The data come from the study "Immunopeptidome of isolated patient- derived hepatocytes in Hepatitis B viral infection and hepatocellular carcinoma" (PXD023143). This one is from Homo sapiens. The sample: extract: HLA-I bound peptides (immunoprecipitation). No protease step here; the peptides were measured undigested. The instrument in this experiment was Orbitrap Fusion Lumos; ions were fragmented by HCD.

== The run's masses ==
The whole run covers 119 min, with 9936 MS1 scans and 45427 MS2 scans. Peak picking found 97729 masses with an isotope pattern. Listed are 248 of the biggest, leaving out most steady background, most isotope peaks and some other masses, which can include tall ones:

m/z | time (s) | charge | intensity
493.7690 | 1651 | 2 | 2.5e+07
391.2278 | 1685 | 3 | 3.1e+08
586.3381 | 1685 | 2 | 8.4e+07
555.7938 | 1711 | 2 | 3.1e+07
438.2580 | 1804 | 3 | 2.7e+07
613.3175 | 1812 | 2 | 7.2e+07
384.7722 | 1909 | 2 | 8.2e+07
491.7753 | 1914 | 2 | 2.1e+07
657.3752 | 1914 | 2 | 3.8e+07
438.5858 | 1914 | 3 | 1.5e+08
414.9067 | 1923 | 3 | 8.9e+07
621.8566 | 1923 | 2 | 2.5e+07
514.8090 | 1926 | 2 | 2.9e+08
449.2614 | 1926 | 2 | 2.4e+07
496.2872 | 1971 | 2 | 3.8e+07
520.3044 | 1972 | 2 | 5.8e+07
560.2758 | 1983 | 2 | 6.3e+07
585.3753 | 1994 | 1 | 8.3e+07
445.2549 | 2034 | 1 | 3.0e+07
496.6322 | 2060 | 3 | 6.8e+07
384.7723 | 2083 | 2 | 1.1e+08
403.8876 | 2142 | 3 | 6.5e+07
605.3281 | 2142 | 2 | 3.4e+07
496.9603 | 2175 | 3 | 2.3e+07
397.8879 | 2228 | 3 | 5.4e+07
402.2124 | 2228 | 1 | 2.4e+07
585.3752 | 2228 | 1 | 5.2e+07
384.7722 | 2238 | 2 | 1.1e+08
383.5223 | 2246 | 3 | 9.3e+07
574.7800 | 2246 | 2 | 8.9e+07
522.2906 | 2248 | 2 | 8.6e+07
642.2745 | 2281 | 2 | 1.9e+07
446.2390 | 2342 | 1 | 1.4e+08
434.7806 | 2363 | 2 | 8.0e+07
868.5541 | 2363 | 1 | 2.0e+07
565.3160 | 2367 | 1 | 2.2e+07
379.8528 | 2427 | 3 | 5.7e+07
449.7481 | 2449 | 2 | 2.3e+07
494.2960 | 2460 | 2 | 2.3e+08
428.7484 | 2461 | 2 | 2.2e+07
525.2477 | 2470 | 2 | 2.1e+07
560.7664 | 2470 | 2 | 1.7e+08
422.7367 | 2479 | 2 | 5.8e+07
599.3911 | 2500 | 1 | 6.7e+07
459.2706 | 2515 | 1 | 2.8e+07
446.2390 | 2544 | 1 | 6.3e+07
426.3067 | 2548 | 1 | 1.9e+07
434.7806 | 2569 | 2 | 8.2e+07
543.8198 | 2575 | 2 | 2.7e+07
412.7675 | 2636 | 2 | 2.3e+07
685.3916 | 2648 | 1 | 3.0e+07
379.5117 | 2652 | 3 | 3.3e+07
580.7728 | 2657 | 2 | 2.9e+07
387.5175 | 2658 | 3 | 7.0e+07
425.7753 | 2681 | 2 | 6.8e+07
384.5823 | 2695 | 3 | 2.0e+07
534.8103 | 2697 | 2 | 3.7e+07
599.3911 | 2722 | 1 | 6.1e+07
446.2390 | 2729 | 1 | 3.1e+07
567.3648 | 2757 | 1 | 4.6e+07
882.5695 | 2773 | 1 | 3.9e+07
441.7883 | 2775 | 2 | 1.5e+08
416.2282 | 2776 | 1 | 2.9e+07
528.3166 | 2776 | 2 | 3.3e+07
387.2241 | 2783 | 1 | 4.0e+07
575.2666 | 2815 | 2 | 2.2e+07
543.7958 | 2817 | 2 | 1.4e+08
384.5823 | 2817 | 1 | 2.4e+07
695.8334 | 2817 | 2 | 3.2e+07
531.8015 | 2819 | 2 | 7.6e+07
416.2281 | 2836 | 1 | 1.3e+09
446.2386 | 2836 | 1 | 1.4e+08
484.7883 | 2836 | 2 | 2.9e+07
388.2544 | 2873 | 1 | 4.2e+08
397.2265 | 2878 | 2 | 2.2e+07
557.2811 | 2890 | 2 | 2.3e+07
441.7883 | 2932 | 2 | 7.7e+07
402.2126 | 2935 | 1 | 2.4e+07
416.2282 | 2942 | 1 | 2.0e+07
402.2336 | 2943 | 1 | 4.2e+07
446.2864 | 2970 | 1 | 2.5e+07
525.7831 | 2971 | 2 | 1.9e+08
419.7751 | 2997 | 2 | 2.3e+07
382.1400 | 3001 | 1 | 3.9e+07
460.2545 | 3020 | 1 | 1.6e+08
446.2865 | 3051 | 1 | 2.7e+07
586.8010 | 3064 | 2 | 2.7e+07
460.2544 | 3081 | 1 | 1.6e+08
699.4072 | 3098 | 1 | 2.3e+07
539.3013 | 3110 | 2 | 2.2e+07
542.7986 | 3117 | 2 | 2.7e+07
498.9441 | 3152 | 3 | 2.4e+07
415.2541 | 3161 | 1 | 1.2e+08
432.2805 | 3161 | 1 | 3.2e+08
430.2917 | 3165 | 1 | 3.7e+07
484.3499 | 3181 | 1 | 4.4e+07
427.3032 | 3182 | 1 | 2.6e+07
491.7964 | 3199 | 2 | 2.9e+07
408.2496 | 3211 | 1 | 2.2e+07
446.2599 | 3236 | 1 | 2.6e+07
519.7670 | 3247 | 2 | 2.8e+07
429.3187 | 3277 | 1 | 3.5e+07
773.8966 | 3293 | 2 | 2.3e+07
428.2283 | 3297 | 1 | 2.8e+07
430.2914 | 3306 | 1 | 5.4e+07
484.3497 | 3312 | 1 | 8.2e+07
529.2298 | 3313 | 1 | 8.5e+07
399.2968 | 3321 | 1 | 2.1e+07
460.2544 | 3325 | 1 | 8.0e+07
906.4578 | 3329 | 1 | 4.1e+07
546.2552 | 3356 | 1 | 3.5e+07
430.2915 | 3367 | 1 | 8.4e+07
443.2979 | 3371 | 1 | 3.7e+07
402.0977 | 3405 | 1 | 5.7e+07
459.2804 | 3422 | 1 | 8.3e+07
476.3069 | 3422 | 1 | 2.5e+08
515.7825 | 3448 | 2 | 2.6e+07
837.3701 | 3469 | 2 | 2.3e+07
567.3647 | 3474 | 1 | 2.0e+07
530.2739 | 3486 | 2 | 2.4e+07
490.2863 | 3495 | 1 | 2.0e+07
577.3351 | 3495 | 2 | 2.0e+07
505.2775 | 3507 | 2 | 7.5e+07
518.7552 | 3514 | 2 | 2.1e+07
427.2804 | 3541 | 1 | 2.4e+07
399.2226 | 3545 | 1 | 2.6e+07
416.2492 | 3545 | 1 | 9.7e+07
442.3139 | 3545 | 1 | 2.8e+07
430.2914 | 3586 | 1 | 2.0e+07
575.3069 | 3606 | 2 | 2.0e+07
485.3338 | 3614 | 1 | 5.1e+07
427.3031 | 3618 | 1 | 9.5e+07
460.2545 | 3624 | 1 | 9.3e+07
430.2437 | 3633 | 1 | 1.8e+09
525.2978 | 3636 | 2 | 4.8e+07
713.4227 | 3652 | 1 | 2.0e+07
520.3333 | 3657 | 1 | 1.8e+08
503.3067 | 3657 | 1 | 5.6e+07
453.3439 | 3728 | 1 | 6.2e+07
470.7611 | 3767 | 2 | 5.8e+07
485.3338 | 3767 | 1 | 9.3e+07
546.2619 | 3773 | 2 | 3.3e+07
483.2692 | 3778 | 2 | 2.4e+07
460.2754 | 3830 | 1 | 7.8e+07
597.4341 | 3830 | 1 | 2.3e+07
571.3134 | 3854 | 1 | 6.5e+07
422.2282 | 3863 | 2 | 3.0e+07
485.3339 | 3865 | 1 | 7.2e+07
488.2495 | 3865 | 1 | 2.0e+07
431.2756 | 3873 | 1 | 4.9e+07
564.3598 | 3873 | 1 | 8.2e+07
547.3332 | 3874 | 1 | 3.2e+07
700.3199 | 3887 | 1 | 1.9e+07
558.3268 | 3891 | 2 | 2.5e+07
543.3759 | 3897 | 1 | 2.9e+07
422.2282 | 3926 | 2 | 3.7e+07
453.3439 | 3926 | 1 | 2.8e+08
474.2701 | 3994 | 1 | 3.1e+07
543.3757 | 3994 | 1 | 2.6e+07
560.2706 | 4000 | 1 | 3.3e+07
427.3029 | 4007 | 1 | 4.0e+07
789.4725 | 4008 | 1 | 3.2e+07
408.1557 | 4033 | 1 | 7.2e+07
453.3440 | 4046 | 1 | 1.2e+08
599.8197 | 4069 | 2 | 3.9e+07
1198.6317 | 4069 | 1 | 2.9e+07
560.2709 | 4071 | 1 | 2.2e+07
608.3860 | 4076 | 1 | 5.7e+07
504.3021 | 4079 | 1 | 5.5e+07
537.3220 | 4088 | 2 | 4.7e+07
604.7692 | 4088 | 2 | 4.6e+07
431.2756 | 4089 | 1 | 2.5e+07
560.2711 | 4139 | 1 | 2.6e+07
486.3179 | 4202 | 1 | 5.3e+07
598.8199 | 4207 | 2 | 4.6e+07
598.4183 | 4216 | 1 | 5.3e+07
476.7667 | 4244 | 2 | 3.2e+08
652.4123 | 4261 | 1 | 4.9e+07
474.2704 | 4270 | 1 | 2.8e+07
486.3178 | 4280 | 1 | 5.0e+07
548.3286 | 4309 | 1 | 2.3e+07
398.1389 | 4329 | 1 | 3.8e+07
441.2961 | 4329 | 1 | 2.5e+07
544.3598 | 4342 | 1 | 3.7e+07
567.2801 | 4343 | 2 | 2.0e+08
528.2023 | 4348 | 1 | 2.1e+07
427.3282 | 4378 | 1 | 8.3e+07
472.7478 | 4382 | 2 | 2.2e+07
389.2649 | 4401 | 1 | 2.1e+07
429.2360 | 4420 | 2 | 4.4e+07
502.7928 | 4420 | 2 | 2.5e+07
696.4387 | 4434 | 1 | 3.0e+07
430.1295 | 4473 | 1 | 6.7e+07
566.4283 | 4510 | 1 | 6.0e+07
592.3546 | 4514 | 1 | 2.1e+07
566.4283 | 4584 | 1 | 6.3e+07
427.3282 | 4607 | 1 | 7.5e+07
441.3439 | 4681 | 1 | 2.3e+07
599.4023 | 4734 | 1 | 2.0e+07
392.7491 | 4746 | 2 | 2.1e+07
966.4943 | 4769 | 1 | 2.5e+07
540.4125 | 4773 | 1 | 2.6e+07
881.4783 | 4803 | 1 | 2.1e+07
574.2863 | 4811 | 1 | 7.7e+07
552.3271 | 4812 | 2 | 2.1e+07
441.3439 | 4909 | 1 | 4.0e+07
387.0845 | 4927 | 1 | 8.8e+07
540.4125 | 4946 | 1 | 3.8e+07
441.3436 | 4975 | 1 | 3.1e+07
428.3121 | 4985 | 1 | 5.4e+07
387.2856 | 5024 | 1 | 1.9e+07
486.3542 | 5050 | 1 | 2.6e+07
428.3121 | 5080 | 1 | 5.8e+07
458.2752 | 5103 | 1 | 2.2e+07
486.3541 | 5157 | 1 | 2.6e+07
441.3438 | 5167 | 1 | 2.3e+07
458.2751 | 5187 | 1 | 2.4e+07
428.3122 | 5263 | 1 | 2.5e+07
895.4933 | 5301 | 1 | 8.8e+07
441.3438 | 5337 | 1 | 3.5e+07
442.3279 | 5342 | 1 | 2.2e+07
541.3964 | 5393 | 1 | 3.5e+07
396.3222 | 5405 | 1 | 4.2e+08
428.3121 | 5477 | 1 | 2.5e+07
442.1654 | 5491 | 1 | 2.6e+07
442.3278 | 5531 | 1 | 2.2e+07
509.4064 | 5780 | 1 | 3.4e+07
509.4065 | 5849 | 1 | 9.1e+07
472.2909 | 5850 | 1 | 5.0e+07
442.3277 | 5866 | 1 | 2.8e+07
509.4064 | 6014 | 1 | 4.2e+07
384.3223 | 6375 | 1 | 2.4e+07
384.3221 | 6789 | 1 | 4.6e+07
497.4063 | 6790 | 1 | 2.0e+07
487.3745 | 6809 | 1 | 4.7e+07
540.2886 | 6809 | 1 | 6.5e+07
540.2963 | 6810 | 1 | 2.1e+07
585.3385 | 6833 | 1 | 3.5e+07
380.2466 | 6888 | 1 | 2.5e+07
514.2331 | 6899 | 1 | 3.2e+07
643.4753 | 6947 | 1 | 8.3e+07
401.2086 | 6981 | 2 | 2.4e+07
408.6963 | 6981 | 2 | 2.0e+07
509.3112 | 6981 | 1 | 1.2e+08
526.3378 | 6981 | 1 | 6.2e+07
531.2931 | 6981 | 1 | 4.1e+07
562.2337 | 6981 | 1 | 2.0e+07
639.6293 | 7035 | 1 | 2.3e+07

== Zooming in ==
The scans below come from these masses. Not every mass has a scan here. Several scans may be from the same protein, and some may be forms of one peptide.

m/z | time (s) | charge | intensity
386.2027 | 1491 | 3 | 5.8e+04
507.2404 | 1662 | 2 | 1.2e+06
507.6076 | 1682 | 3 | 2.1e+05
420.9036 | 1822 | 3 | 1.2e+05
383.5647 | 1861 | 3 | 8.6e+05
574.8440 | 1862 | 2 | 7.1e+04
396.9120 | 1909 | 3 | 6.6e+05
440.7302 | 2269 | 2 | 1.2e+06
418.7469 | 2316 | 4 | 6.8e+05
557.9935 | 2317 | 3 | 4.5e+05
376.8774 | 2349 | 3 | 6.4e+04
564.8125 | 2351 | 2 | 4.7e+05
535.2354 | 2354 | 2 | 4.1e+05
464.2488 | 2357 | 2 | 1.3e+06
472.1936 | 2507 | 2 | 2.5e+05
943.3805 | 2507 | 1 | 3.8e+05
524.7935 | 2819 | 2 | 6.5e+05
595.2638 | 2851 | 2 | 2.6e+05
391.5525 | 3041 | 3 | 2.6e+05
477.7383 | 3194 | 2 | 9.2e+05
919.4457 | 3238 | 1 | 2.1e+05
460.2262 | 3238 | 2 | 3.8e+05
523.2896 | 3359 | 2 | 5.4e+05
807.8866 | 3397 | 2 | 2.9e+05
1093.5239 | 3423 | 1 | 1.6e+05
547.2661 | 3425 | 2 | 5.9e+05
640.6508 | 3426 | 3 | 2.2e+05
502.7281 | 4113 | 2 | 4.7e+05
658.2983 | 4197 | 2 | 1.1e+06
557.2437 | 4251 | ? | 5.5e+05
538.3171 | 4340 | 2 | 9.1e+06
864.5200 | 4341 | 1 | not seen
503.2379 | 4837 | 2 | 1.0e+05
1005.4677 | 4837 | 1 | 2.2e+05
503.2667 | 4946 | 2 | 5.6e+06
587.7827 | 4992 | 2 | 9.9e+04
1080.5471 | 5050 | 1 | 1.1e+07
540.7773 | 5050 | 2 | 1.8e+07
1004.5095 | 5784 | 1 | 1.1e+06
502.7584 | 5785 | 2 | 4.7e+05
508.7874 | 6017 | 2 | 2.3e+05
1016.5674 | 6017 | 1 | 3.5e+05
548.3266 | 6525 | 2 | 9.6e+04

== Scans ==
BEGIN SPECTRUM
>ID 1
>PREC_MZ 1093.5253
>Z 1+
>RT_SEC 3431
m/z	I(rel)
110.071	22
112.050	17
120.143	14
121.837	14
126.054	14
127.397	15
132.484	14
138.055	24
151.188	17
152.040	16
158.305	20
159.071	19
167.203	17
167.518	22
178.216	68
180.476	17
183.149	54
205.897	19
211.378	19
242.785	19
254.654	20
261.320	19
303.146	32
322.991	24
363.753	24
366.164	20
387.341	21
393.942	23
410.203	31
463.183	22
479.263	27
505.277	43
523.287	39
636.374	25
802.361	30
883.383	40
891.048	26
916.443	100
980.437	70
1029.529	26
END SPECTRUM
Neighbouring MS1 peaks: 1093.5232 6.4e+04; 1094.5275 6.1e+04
Peptide call: LPPNTIM[+15.9949]EY (0.99)
Source protein: Eukaryotic translation initiation factor 4E type 2 (EIF4E2, O60573)
Annotation:
183.149 a2
410.203 PPNT internal
505.277 b5-18
523.287 b5
636.374 b6
883.383 y7
916.443 y8-64
980.437 y8
1029.529 p-64

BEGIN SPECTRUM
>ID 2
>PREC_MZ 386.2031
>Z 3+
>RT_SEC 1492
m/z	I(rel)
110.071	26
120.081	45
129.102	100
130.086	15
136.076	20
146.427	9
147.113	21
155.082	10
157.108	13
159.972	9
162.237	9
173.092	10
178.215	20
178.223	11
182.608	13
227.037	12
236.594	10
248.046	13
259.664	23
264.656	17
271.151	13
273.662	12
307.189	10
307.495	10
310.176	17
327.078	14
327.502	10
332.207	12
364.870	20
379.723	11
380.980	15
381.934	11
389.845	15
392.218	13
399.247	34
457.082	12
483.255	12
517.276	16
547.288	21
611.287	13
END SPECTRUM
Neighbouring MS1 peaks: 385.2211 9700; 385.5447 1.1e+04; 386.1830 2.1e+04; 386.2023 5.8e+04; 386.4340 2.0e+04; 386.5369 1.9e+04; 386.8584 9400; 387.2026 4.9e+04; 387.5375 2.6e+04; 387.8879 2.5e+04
Peptide call: RNKFGPM[+15.9949]YK (0.99)
Source protein: Nuclear receptor subfamily 5 group A member 2 (NR5A2, O00482) (or a close relative)
Annotation:
120.081 immonium F
129.102 y1-18
130.086 y1-17
136.076 immonium Y
147.113 y1
264.656 b4-18(2+)
271.151 b2
273.662 b4(2+)
310.176 y2
364.870 p-64(3+)
399.247 b3
547.288 y5-64
611.287 y5

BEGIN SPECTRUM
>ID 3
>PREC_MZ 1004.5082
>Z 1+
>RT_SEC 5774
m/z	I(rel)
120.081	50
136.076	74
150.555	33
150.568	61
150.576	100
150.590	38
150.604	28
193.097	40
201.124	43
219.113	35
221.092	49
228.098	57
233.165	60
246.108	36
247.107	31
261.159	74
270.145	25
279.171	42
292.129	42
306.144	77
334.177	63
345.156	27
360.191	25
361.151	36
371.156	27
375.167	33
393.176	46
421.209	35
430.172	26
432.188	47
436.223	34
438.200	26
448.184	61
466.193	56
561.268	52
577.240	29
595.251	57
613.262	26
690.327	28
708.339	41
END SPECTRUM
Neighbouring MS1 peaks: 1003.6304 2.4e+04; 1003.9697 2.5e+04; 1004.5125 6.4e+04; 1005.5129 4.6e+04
Peptide call: GYISSAFLF (0.98)
Source protein: Amine oxidase [copper-containing] 3 (AOC3, Q16853)
Annotation:
120.081 immonium F
136.076 immonium Y
193.097 a2
221.092 b2
228.098 SSA-18 internal
246.108 SSA internal
261.159 y2-18
279.171 y2
306.144 SAF internal
334.177 b3
393.176 SSAF internal
421.209 b4
561.268 b6-18
708.339 b7-18

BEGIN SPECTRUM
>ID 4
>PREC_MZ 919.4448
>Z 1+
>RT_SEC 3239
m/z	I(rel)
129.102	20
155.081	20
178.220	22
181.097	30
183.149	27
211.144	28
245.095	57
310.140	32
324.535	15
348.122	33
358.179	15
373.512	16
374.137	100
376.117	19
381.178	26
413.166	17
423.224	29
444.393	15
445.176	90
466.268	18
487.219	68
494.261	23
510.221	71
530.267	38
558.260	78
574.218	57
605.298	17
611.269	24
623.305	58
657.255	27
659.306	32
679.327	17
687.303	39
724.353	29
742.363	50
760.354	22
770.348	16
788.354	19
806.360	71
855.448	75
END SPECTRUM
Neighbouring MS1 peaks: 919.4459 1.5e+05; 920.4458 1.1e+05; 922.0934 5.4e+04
Peptide call: LPM[+15.9949]EAETL (0.99)
Source protein: WW domain-containing transcription regulator protein 1 (WWTR1, Q9GZV5)
Annotation:
183.149 a2
211.144 b2
348.122 M[+15.9949]EA internal
358.179 b3
374.137 PM[+15.9949]E internal
423.224 b4-64
445.176 PM[+15.9949]EA internal
487.219 b4
494.261 b5-64
530.267 a5
558.260 b5
574.218 PM[+15.9949]EAE internal
623.305 b6-64
659.306 a6
687.303 b6
724.353 b7-64
742.363 y7-64
760.354 a7
788.354 b7
806.360 y7
855.448 p-64

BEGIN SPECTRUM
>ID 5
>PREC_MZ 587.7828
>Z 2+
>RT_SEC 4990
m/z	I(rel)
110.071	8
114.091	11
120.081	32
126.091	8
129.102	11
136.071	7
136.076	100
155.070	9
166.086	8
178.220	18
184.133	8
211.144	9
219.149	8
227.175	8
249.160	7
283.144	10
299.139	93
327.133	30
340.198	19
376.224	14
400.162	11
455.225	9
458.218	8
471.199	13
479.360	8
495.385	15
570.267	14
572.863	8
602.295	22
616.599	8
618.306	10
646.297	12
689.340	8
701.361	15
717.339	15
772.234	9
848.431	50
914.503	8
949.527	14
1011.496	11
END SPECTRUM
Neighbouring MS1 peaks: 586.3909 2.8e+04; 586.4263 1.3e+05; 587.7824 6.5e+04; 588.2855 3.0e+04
Peptide call: YYFVFDHAL (0.99)
Source protein: Lathosterol oxidase (SC5D, O75845)
Annotation:
110.071 immonium H
114.091 y1-18
120.081 immonium F
136.076 immonium Y
299.139 a2
327.133 b2
340.198 y3
400.162 FDH internal
455.225 y4
471.199 FDHA internal
602.295 y5
701.361 y6
848.431 y7
1011.496 y8

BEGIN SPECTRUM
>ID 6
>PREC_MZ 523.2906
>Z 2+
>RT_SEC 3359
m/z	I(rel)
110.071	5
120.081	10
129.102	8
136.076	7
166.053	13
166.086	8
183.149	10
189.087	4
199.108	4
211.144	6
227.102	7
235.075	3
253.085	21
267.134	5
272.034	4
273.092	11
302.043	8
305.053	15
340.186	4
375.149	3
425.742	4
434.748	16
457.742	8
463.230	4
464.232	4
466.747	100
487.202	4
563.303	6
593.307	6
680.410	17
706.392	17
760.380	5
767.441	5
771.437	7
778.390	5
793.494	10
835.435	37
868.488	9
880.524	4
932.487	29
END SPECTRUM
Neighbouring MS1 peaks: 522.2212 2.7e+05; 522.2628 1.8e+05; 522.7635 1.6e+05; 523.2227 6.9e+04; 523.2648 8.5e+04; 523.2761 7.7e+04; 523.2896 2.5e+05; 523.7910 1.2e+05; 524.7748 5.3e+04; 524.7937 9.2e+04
Peptide call: LPEIRAISM[+15.9949] (0.99)
Source protein: Nuclear receptor subfamily 5 group A member 2 (NR5A2, O00482)
Annotation:
166.053 y1
183.149 a2
189.087 y2-64
199.108 PE-28 internal
211.144 b2
227.102 PE internal
235.075 y2-18
253.085 y2
340.186 b3
434.748 y8-64(2+)
457.742 y8-18(2+)
466.747 y8(2+)
593.307 y5
680.410 b6
706.392 y6
771.437 y7-64
793.494 b7
835.435 y7
868.488 y8-64
880.524 b8
932.487 y8

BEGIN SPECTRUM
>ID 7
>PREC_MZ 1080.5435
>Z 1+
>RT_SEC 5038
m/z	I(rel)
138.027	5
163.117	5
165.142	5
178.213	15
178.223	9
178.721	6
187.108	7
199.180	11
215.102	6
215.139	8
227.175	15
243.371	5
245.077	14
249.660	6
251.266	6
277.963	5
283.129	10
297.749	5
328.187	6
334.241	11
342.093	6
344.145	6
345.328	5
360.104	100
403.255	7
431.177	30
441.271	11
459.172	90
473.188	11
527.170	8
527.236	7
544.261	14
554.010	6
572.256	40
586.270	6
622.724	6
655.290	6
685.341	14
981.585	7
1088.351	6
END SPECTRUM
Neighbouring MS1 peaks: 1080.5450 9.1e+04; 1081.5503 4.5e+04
Peptide call: DEDVIILTY (0.99)
Source protein: Sulfotransferase 2A1 (SULT2A1, Q06520)
Annotation:
187.108 DV-28 internal
199.180 II-28 internal
215.102 DV internal
215.139 LT internal
227.175 II internal
245.077 b2
283.129 y2
328.187 DVI internal
344.145 EDV internal
360.104 b3
431.177 a4
441.271 DVII internal
459.172 b4
544.261 a5
572.256 b5
685.341 b6

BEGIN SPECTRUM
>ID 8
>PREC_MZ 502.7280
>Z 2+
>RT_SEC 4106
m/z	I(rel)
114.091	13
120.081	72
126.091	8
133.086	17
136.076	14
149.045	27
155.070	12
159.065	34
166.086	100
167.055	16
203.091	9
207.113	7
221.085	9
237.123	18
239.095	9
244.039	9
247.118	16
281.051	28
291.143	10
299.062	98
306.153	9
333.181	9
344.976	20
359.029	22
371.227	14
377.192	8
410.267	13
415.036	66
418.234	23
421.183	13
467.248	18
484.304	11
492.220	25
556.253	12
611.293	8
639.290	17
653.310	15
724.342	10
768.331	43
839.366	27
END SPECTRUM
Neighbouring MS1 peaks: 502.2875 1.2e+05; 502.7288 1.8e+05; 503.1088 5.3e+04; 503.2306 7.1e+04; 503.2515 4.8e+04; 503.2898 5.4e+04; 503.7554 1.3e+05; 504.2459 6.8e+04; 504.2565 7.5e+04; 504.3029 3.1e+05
Peptide call: DPAHAFEAF (0.99)
Source protein: Serine/threonine-protein kinase SIK2 (SIK2, Q9H0K1)
Annotation:
120.081 immonium F
166.086 y1
237.123 y2
377.192 PAHA internal
421.183 b4
492.220 b5
611.293 a6
639.290 b6
768.331 b7
839.366 b8

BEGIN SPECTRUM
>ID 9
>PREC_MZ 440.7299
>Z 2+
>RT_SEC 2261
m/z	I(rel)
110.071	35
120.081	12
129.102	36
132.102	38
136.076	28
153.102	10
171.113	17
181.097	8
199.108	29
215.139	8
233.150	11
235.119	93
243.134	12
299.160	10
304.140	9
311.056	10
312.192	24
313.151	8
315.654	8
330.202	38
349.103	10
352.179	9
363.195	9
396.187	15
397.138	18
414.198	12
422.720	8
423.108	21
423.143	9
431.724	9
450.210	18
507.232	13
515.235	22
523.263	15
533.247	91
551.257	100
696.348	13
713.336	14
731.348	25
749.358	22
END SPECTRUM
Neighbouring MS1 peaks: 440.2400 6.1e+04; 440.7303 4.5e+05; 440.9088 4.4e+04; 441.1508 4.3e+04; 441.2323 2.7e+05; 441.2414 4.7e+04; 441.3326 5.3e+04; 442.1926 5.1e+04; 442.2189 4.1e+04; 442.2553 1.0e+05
Peptide call: HPSGATPTL (0.95)
Source protein: AT-rich interactive domain-containing protein 1B (ARID1B, Q8NFD5)
Annotation:
110.071 immonium H
132.102 y1
171.113 TP-28 internal
181.097 TP-18 internal
199.108 TP internal
215.139 y2-18
233.150 y2
235.119 b2
304.140 b3-18
312.192 y3-18
313.151 PSGA internal
315.654 b7-18(2+)
330.202 y3
414.198 PSGAT internal
431.724 p-18(2+)
450.210 b5
523.263 a6
533.247 b6-18
551.257 b6
731.348 b8-18
749.358 b8

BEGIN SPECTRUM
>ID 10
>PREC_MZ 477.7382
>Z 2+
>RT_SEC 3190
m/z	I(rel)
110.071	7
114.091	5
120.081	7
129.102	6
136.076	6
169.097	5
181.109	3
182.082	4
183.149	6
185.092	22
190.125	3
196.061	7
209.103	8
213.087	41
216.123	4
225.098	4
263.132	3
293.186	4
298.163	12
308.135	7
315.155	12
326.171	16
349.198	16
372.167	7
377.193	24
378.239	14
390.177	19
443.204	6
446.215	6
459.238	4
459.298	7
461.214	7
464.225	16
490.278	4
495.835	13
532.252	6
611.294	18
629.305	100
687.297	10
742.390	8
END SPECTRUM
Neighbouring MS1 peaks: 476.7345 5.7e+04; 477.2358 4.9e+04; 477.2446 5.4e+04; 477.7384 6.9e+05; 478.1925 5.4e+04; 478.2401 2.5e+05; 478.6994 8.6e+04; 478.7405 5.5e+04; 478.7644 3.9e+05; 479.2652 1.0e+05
Peptide call: DPIPAAHSF (0.99)
Source protein: Integrator complex assembly factor BRAT1 (BRAT1, Q6PJG6)
Annotation:
110.071 immonium H
120.081 immonium F
169.097 PA internal
181.109 AH-28 internal
185.092 a2
209.103 AH internal
213.087 b2
225.098 HS internal
315.155 y6(2+)
326.171 b3
372.167 y3-18
377.193 PAAH internal
390.177 y3
443.204 y4-18
461.214 y4
464.225 PAAHS internal
532.252 y5
611.294 y6-18
629.305 y6
742.390 y7

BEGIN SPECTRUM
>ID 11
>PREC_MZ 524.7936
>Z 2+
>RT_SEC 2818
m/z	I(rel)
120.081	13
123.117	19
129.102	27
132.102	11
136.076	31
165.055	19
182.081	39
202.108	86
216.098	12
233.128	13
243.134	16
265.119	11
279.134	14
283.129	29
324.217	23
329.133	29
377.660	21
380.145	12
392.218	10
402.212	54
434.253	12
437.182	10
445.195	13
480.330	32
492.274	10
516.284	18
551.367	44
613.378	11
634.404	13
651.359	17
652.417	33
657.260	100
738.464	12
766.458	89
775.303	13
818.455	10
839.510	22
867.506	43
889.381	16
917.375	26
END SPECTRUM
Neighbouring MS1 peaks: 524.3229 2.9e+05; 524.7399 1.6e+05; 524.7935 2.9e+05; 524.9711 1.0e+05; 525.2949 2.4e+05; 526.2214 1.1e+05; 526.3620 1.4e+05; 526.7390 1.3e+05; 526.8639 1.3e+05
Peptide call: RPIIATNTY (0.99)
Source protein: RNA-binding protein 42 (RBM42, Q9BTD8)
Annotation:
136.076 immonium Y
182.081 y1
265.119 y2-18
283.129 y2
380.145 y3-17
434.253 b8(2+)
480.330 b4
516.284 p-17(2+)
551.367 b5
634.404 b6-18
652.417 b6
738.464 a7
766.458 b7
839.510 a8
867.506 b8

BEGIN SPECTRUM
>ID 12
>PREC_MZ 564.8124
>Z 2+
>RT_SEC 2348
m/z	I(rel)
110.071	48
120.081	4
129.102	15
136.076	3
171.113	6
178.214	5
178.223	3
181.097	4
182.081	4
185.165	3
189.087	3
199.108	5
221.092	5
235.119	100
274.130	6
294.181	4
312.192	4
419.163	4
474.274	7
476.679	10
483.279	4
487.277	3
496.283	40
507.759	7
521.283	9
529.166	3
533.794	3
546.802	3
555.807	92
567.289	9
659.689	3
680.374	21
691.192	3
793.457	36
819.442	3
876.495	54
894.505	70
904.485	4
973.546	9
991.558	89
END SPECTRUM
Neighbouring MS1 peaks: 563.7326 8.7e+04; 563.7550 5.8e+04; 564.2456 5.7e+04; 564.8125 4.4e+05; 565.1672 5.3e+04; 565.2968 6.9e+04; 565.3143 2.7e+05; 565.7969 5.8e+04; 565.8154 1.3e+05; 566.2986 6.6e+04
Peptide call: HPTLIQRTY (0.99)
Source protein: RNA-binding protein 38 (RBM38, Q9H0Z9)
Annotation:
110.071 immonium H
136.076 immonium Y
171.113 PT-28 internal
181.097 PT-18 internal
182.081 y1
199.108 PT internal
235.119 b2
294.181 PTL-18 internal
312.192 PTL internal
474.274 b8(2+)
487.277 y8-18(2+)
496.283 y8(2+)
555.807 p-18(2+)
567.289 y4
680.374 y5
793.457 y6
876.495 y7-18
894.505 y7
973.546 y8-18
991.558 y8

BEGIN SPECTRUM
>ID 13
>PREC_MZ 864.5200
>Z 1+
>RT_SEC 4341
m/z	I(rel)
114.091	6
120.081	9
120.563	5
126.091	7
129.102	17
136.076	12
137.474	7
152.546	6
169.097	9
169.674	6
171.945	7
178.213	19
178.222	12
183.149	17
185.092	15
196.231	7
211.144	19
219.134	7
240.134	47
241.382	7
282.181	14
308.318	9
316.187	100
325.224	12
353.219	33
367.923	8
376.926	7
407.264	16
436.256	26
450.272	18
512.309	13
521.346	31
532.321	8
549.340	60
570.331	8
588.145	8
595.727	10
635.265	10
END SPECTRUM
Peptide call: IPAAPVPSL (0.99)
Source protein: RNA-binding protein 38 (RBM38, Q9H0Z9)
Annotation:
114.091 y1-18
169.097 PA internal
183.149 a2
185.092 PS internal
211.144 b2
219.134 y2
240.134 PAA internal
282.181 b3
316.187 y3
325.224 a4
353.219 b4
436.256 PAAPV internal
450.272 b5
512.309 y5
521.346 a6
549.340 b6

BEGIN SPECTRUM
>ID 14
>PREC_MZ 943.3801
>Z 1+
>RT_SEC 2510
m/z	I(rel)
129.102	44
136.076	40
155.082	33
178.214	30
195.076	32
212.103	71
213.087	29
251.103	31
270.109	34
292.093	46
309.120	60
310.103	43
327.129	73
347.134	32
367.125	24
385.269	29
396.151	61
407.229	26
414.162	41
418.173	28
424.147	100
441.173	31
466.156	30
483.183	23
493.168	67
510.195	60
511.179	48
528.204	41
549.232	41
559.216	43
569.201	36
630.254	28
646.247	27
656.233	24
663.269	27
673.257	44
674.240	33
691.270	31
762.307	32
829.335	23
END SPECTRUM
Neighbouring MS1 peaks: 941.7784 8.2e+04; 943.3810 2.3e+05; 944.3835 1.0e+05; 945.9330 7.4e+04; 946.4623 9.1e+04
Peptide call: NPDGGSYAY (0.99)
Source protein: 2'-5'-oligoadenylate synthase-like protein (OASL, Q15646)
Annotation:
136.076 immonium Y
212.103 b2
213.087 PD internal
251.103 SY internal
270.109 PDG internal
327.129 b3
367.125 b4-17
414.162 PDGGS internal
424.147 b5-17
441.173 b5
510.195 b6-18
511.179 b6-17
528.204 b6
663.269 a7
673.257 b7-18
674.240 b7-17
691.270 b7
762.307 b8
829.335 y8

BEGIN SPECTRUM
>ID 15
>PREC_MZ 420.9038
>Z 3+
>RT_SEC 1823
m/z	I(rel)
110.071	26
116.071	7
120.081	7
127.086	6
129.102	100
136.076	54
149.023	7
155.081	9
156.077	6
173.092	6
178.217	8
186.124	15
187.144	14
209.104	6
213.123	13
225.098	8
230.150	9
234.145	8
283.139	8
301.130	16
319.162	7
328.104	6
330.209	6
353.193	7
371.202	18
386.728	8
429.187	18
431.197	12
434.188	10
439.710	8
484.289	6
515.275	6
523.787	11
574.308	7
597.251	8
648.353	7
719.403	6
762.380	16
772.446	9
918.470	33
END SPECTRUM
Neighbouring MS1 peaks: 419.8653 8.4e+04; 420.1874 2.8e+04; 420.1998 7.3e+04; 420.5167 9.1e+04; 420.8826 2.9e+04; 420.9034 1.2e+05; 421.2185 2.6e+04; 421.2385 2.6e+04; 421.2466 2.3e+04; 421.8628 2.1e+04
Peptide call: ITKGVDYIHSK (0.99)
Source protein: Interferon-induced, double-stranded RNA-activated protein kinase (EIF2AK2, P19525)
Annotation:
110.071 immonium H
129.102 y1-18
136.076 immonium Y
187.144 a2
234.145 y2
353.193 y3-18
371.202 y3
484.289 y4
515.275 y9-17(2+)
523.787 y9(2+)
574.308 y10(2+)
762.380 y6
918.470 y8

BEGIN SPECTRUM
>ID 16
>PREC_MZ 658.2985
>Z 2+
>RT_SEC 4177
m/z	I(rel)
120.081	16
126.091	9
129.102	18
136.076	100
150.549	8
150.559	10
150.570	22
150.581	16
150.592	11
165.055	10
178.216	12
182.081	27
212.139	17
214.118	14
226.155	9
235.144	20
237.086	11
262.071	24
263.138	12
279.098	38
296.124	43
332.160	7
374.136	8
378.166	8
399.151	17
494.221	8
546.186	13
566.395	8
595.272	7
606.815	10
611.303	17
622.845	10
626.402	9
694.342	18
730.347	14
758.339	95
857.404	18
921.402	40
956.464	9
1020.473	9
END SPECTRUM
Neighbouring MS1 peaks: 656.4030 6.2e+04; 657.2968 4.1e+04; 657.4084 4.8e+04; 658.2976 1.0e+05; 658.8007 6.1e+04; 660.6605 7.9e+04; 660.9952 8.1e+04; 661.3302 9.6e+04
Peptide call: M[+15.9949]PEGDLVYVNY (0.99)
Source protein: Glutamate carboxypeptidase 2 (FOLH1, Q04609) (or a close relative)
Annotation:
136.076 immonium Y
182.081 y1
214.118 VN internal
235.144 VY-28 internal
263.138 VY internal
279.098 y2-17
296.124 y2
374.136 b3
378.166 y3-17
399.151 PEGD internal
546.186 b5
595.272 b6-64
611.303 PEGDLV internal
694.342 b7-64
730.347 a7
758.339 b7
857.404 b8-64
921.402 b8
1020.473 b9

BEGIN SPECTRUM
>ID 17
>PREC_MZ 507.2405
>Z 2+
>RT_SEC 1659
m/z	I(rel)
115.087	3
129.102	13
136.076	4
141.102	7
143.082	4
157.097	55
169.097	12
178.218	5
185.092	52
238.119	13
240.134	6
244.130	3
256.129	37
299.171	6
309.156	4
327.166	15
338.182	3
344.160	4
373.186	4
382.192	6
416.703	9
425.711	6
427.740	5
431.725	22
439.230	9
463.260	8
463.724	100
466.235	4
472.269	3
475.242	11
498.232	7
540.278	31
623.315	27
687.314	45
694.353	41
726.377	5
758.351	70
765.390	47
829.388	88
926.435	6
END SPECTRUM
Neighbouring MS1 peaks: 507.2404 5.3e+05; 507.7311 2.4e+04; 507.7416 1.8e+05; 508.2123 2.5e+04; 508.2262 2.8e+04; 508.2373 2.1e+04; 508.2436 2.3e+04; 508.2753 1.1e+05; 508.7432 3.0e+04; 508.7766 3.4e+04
Peptide call: SPAAM[+15.9949]TTRY (0.99)
Source protein: Amine oxidase [copper-containing] 3 (AOC3, Q16853)
Annotation:
115.087 AA-28 internal
136.076 immonium Y
141.102 PA-28 internal
143.082 AA internal
157.097 a2
169.097 PA internal
185.092 b2
238.119 b3-18
240.134 PAA internal
256.129 b3
299.171 a4
309.156 b4-18
327.166 b4
338.182 y2
344.160 y5(2+)
416.703 b8(2+)
431.725 y8-64(2+)
439.230 y3
463.724 y8(2+)
475.242 p-64(2+)
498.232 p-18(2+)
540.278 y4
623.315 y5-64
687.314 y5
694.353 y6-64
758.351 y6
765.390 y7-64
829.388 y7
926.435 y8

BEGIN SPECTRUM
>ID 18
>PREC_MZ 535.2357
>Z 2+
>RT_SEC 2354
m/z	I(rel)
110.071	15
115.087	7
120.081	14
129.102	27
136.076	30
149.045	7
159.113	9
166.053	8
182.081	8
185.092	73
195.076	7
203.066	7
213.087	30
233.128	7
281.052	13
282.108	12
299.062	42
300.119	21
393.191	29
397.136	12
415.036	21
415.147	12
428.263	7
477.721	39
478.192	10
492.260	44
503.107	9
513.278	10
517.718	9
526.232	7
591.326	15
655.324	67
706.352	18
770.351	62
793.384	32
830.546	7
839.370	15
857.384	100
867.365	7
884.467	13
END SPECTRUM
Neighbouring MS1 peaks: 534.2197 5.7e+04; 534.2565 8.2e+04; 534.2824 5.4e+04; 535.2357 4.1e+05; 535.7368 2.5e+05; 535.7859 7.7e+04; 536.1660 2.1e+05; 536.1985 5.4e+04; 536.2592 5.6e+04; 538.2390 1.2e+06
Peptide call: DPSDYVRAM[+15.9949] (0.99)
Source protein: RNA-binding protein 42 (RBM42, Q9BTD8)
Annotation:
136.076 immonium Y
166.053 y1
185.092 a2
195.076 b2-18
203.066 SD internal
213.087 b2
282.108 b3-18
300.119 b3
393.191 y3
397.136 b4-18
415.147 b4
428.263 y4-64
477.721 y8(2+)
492.260 y4
526.232 p-18(2+)
591.326 y5-64
655.324 y5
706.352 y6-64
770.351 y6
793.384 y7-64
839.370 y7-18
857.384 y7

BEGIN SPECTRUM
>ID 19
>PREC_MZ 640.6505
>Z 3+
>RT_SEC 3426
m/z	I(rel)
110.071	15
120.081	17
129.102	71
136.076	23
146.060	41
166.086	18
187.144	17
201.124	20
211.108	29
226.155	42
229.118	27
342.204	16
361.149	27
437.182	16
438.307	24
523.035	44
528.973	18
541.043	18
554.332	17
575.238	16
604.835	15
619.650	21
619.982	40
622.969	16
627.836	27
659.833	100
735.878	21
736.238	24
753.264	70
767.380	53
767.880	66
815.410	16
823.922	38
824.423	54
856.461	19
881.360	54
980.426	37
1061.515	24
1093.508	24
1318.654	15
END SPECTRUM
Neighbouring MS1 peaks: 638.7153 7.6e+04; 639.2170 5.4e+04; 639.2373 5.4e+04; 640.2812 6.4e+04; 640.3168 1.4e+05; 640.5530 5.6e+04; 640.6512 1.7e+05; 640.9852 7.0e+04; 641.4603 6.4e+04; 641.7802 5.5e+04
Peptide call: unknown

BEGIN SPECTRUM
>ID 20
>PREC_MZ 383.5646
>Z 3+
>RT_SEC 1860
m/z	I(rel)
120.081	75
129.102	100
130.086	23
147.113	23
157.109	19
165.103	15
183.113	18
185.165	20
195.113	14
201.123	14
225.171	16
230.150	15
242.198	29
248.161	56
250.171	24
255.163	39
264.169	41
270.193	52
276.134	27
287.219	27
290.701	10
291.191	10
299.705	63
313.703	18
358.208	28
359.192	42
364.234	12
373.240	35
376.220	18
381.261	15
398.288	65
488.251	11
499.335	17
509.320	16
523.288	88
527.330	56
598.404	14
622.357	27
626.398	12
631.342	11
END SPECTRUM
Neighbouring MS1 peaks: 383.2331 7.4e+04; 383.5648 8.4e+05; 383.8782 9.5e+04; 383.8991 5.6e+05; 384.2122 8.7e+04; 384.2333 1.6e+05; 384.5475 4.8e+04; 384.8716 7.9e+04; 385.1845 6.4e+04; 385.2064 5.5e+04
Peptide call: RLKEVFQTK (0.99)
Source protein: Mitotic spindle assembly checkpoint protein MAD1 (MAD1L1, Q9Y6D9)
Annotation:
120.081 immonium F
129.102 y1-18
130.086 y1-17
147.113 y1
230.150 y2-18
242.198 a2
248.161 y2
255.163 b4-18(2+)
264.169 b4(2+)
270.193 b2
276.134 FQ internal
313.703 b5(2+)
358.208 y3-18
359.192 y3-17
376.220 y3
381.261 b3-17
398.288 b3
499.335 a4
509.320 b4-18
523.288 y4
527.330 b4
598.404 a5
622.357 y5
626.398 b5

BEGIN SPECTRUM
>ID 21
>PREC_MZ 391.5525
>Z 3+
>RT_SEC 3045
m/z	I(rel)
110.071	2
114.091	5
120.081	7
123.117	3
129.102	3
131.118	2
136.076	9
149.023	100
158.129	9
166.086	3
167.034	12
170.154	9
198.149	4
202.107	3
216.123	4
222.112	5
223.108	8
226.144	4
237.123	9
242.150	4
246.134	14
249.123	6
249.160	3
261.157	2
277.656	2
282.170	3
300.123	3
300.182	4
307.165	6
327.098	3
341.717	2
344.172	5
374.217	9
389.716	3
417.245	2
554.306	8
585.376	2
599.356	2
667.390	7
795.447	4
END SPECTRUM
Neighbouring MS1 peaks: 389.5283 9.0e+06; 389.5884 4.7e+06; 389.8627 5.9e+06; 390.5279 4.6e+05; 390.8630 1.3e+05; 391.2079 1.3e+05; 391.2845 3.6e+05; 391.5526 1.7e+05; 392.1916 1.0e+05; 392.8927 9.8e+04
Peptide call: TYLQIHERI (0.99)
Source protein: Zinc finger protein 441 (ZNF441, Q8N8Z8)
Annotation:
110.071 immonium H
114.091 y1-18
136.076 immonium Y
237.123 a2
277.656 y4(2+)
389.716 y6-17(2+)
417.245 y3
554.306 y4
667.390 y5
795.447 y6

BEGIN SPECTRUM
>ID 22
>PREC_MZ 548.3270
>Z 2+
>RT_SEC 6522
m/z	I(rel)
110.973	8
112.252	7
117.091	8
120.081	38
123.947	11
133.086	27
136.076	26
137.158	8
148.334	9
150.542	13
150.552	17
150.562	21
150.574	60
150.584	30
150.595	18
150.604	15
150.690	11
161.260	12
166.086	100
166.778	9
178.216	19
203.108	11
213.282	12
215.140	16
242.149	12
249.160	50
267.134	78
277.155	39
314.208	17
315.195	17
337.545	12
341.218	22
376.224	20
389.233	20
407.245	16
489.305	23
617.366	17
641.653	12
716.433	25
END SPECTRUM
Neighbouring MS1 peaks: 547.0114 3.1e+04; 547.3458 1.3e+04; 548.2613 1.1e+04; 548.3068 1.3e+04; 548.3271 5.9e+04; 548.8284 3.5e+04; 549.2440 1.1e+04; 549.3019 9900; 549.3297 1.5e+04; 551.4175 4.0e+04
Peptide call: LYVLQVLTF (0.99)
Source protein: Engulfment and cell motility protein 2 (ELMO2, Q96JJ3) (or a close relative)
Annotation:
120.081 immonium F
136.076 immonium Y
166.086 y1
215.140 LT internal
242.149 LQ internal
249.160 a2
267.134 y2
277.155 b2
314.208 VLT internal
341.218 VLQ internal
376.224 b3
489.305 b4
617.366 b5
716.433 b6

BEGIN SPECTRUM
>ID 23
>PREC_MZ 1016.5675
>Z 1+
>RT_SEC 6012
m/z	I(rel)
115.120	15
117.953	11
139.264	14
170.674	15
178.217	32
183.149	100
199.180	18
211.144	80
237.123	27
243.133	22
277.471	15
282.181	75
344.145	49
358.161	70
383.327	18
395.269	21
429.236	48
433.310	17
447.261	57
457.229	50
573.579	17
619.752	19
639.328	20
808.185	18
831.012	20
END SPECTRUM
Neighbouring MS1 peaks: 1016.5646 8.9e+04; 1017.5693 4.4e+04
Peptide call: LEDVLPLAF (0.99)
Source protein: Heterochromatin protein 1-binding protein 3 (HP1BP3, Q5SSJ5)
Annotation:
237.123 y2
243.133 b2
282.181 PLA internal
344.145 EDV internal
358.161 b3
429.236 a4
447.261 y4
457.229 b4

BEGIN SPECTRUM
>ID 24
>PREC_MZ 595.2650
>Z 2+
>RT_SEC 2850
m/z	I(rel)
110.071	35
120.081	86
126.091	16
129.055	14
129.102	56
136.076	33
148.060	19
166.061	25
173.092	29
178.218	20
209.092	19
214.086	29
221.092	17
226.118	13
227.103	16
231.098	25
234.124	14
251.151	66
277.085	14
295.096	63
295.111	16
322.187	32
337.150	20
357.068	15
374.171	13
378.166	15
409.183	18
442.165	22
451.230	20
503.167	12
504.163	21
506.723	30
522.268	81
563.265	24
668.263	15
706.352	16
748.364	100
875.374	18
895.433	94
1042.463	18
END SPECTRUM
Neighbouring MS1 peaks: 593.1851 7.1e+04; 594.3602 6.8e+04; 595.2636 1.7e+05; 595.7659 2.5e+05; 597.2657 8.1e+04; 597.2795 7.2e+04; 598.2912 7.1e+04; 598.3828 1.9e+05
Peptide call: IHAEAPEFM[+15.9949]E (0.99)
Source protein: ATP synthase F(1) complex subunit beta, mitochondrial (ATP5F1B, P06576)
Annotation:
110.071 immonium H
120.081 immonium F
148.060 y1
209.092 PE-18 internal
227.103 PE internal
231.098 y2-64
251.151 b2
277.085 y2-18
295.096 y2
295.111 FM[+15.9949] internal
322.187 b3
374.171 PEF internal
378.166 y3-64
409.183 HAEA internal
442.165 y3
451.230 b4
522.268 b5
563.265 p-64(2+)
668.263 y5
748.364 b7
875.374 y8-64
895.433 b8
1042.463 b9

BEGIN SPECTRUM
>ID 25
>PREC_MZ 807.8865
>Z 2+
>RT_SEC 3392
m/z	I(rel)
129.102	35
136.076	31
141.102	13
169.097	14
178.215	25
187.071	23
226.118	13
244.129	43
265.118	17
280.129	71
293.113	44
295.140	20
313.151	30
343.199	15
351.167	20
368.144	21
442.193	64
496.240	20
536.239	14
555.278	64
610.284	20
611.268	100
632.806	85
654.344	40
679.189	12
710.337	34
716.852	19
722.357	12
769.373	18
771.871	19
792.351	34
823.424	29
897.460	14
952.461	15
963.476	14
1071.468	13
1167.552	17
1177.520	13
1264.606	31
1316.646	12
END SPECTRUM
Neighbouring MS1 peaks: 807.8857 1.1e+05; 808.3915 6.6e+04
Peptide call: unidentified

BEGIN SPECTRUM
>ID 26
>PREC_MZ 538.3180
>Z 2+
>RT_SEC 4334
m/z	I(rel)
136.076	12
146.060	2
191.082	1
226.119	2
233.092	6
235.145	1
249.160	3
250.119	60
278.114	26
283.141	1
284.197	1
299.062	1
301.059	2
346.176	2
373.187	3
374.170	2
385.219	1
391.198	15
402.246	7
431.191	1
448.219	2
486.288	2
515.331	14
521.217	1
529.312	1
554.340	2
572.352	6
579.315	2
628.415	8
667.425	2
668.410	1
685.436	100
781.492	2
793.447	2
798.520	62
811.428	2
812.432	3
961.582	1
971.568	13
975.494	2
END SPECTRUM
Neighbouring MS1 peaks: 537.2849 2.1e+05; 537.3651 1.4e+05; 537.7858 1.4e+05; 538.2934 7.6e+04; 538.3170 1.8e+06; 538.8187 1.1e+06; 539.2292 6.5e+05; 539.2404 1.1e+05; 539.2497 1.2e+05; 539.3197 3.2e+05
Peptide call: NYIGLINRI (0.99)
Source protein: Interferon-induced, double-stranded RNA-activated protein kinase (EIF2AK2, P19525)
Annotation:
136.076 immonium Y
250.119 a2
278.114 b2
284.197 IGL internal
373.187 b3-18
374.170 b3-17
385.219 y3-17
391.198 b3
402.246 y3
431.191 b4-17
448.219 b4
515.331 y4
529.312 p-18(2+)
628.415 y5
668.410 y6-17
685.436 y6
781.492 y7-17
798.520 y7
961.582 y8

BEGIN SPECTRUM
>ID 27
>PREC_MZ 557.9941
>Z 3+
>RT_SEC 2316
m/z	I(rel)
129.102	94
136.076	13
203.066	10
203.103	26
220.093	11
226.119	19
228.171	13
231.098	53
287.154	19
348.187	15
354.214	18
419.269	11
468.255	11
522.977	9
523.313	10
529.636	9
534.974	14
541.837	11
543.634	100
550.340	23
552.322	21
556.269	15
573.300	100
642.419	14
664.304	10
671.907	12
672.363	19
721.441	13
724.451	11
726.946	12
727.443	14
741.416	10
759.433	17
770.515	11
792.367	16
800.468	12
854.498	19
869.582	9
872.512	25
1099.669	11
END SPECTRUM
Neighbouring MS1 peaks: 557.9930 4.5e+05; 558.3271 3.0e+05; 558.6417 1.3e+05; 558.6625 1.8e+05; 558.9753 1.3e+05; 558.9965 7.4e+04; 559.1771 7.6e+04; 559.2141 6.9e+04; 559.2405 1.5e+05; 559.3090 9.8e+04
Peptide call: TEVKTVTIKVPQKNS (0.99)
Source protein: Aldehyde dehydrogenase X, mitochondrial (ALDH1B1, P30837)
Annotation:
203.066 y2-17
203.103 a2
220.093 y2
226.119 PQ internal
228.171 VK internal
231.098 b2
287.154 y5(2+)
348.187 y3
354.214 PQK internal
468.255 PQKN internal
550.340 b10(2+)
552.322 p-17(3+)
556.269 y5-17
573.300 y5
671.907 y12(2+)
672.363 y6
721.441 y13(2+)
726.946 b13(2+)
727.443 b13(2+) iso1
741.416 b7-18
759.433 b7
800.468 y7
854.498 b8-18
872.512 b8
1099.669 b10

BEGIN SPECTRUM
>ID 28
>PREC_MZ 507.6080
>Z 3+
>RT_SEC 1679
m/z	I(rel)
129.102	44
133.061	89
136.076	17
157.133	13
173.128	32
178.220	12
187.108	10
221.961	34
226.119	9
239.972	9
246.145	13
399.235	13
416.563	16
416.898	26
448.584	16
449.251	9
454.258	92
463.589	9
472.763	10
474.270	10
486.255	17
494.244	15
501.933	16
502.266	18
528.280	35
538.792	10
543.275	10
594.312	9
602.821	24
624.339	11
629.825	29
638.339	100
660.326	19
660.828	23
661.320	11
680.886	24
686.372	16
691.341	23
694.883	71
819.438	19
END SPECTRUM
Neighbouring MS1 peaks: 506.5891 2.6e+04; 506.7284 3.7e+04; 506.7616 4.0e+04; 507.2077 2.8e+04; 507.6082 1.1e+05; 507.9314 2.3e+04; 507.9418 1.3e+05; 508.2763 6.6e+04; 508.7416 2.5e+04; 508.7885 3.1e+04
Peptide call: RLEEYKKEQAIN (0.99)
Source protein: Small integral membrane protein 20 (SMIM20, Q8N5G0)
Annotation:
133.061 y1
136.076 immonium Y
246.145 y2
399.235 b3
474.270 b7(2+)
501.933 p-17(3+)
502.266 p-17(3+) iso1
528.280 b4
538.792 b8(2+)
594.312 b9-17(2+)
602.821 b9(2+)
629.825 b10-17(2+)
638.339 b10(2+)
686.372 b11-17(2+)
691.341 b5
694.883 b11(2+)
819.438 b6

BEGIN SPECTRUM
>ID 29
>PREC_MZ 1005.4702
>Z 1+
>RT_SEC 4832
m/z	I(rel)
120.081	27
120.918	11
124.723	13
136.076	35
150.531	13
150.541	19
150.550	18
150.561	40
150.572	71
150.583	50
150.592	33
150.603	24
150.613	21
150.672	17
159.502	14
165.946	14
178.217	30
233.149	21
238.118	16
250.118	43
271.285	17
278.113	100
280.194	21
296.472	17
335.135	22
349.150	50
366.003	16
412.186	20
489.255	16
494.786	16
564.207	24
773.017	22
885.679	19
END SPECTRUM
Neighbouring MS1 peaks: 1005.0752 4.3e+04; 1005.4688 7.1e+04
Peptide call: NYGQYFTL (0.90)
Source protein: Lathosterol oxidase (SC5D, O75845)
Annotation:
120.081 immonium F
136.076 immonium Y
233.149 y2
250.118 a2
278.113 b2
335.135 b3
349.150 YGQ internal
412.186 YFT internal

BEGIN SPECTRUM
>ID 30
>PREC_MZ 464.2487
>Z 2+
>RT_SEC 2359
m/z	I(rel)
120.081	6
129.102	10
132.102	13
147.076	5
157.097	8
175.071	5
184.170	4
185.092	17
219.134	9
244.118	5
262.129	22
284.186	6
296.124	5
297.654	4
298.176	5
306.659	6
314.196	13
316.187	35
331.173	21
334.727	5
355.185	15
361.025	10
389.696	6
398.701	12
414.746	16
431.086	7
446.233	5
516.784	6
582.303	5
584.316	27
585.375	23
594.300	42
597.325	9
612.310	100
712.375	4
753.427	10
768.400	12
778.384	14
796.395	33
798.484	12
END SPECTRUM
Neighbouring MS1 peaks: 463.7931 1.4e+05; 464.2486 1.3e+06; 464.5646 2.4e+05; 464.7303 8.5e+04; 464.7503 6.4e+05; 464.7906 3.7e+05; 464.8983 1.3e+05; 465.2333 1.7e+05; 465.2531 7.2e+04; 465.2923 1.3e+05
Peptide call: SSRPPSPSI (0.75) or something else (0.25)
Annotation:
132.102 y1
147.076 a2
157.097 PS-28 internal
175.071 b2
185.092 PS internal
219.134 y2
297.654 b6-18(2+)
298.176 y3-18
306.659 b6(2+)
316.187 y3
331.173 b3
355.185 b7(2+)
389.696 b8-18(2+)
398.701 b8(2+)
584.316 a6
594.300 b6-18
597.325 y6
612.310 b6
753.427 y7
768.400 a8
778.384 b8-18
796.395 b8

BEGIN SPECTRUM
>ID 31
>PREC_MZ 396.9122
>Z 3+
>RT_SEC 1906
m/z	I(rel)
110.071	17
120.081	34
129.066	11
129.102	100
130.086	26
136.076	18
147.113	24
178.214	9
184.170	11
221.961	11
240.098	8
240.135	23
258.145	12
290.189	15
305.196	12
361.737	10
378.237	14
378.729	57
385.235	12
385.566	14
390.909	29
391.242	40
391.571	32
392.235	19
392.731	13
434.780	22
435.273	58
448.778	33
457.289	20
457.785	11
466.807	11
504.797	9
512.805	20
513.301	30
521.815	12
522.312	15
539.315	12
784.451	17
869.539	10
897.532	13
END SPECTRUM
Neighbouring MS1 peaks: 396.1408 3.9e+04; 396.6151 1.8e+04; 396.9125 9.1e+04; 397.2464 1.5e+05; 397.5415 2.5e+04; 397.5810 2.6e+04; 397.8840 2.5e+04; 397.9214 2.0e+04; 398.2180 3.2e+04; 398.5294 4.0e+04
Peptide call: QQKRLFLQK (0.90)
Source protein: Serine/threonine-protein kinase SIK2 (SIK2, Q9H0K1)
Annotation:
120.081 immonium F
129.102 y1-18
130.086 y1-17
147.113 y1
240.098 b2-17
258.145 y2-17
390.909 p-18(3+)
391.242 p-17(3+)
392.235 b6-18(2+)
392.731 b6-17(2+)
448.778 b7-18(2+)
457.785 b7(2+)
466.807 y7(2+)
512.805 b8-18(2+)
513.301 b8-17(2+)
521.815 b8(2+)
522.312 y8-17(2+)
784.451 b6-17
897.532 b7-17

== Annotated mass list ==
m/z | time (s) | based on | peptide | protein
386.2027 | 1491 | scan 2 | RNKFGPM[+15.9949]YK | NR5A2 (or a close relative)
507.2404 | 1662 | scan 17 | SPAAM[+15.9949]TTRY | AOC3
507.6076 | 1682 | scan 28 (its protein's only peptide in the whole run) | RLEEYKKEQAIN | SMIM20 (rests on one peptide)
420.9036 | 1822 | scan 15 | ITKGVDYIHSK | EIF2AK2
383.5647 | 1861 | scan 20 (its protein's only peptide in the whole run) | RLKEVFQTK | MAD1L1 (rests on one peptide)
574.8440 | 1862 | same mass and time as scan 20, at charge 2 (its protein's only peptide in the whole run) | RLKEVFQTK | MAD1L1 (rests on one peptide)
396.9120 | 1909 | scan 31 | QQKRLFLQK | SIK2
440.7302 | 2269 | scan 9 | HPSGATPTL | ARID1B
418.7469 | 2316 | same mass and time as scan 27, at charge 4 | TEVKTVTIKVPQKNS | ALDH1B1
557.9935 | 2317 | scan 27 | TEVKTVTIKVPQKNS | ALDH1B1
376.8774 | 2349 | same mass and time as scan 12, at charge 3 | HPTLIQRTY | RBM38
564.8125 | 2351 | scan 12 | HPTLIQRTY | RBM38
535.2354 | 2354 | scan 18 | DPSDYVRAM[+15.9949] | RBM42
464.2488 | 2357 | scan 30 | SSRPPSPSI (uncertain) | -
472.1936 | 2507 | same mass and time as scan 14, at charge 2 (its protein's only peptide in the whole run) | NPDGGSYAY | OASL (rests on one peptide)
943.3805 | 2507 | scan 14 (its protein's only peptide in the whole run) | NPDGGSYAY | OASL (rests on one peptide)
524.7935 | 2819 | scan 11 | RPIIATNTY | RBM42
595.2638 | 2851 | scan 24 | IHAEAPEFM[+15.9949]E | ATP5F1B
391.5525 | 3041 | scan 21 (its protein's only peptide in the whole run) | TYLQIHERI | ZNF441 (rests on one peptide)
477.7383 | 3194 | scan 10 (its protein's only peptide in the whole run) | DPIPAAHSF | BRAT1 (rests on one peptide)
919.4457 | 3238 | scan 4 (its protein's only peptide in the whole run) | LPM[+15.9949]EAETL | WWTR1 (rests on one peptide)
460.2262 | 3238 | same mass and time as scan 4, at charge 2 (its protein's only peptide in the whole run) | LPM[+15.9949]EAETL | WWTR1 (rests on one peptide)
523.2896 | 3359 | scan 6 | LPEIRAISM[+15.9949] | NR5A2
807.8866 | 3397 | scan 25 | unknown | -
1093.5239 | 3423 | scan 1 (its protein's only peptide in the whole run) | LPPNTIM[+15.9949]EY | EIF4E2 (rests on one peptide)
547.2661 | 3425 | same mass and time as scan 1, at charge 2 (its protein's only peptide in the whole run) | LPPNTIM[+15.9949]EY | EIF4E2 (rests on one peptide)
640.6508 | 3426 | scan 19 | unknown | -
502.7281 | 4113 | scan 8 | DPAHAFEAF | SIK2
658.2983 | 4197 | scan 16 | M[+15.9949]PEGDLVYVNY | FOLH1 (or a close relative)
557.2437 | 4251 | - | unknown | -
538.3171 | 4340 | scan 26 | NYIGLINRI | EIF2AK2
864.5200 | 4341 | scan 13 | IPAAPVPSL | RBM38
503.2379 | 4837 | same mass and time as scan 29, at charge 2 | NYGQYFTL | SC5D
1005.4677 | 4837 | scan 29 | NYGQYFTL | SC5D
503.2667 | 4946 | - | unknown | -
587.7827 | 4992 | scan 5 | YYFVFDHAL | SC5D
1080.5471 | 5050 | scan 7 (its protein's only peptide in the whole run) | DEDVIILTY | SULT2A1 (rests on one peptide)
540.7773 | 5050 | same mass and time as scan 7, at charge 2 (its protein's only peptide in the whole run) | DEDVIILTY | SULT2A1 (rests on one peptide)
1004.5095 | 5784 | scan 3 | GYISSAFLF | AOC3
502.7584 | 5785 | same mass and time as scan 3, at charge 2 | GYISSAFLF | AOC3
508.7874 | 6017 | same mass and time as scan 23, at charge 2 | LEDVLPLAF | HP1BP3
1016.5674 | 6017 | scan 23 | LEDVLPLAF | HP1BP3
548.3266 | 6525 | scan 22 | LYVLQVLTF | ELMO2 (or a close relative)

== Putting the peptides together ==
- Scans 2 and 6: 2 peptides of Nuclear receptor subfamily 5 group A member 2 (NR5A2, O00482). These scans cover residues 165-173 and 503-511 of its 541 residues. 1 of the peptides could also come from a close relative.
- Scans 3 and 17: 2 peptides of Amine oxidase [copper-containing] 3 (AOC3, Q16853). These scans cover residues 376-384 and 493-501 of its 763 residues.
- Scans 5 and 29: 2 peptides of Lathosterol oxidase (SC5D, O75845). These scans cover residues 54-62 and 239-246 of its 299 residues.
- Scans 8 and 31: 2 peptides of Serine/threonine-protein kinase SIK2 (SIK2, Q9H0K1). These scans cover residues 465-473 and 718-726 of its 926 residues.
- Scans 11 and 18: 2 peptides of RNA-binding protein 42 (RBM42, Q9BTD8). These scans cover residues 84-92 and 431-439 of its 480 residues.
- Scans 12 and 13: 2 peptides of RNA-binding protein 38 (RBM38, Q9H0Z9). These scans cover residues 130-138 and 157-165 of its 239 residues.
- Scans 15 and 26: 2 peptides of Interferon-induced, double-stranded RNA-activated protein kinase (EIF2AK2, P19525). These scans cover residues 100-108 and 398-408 of its 551 residues.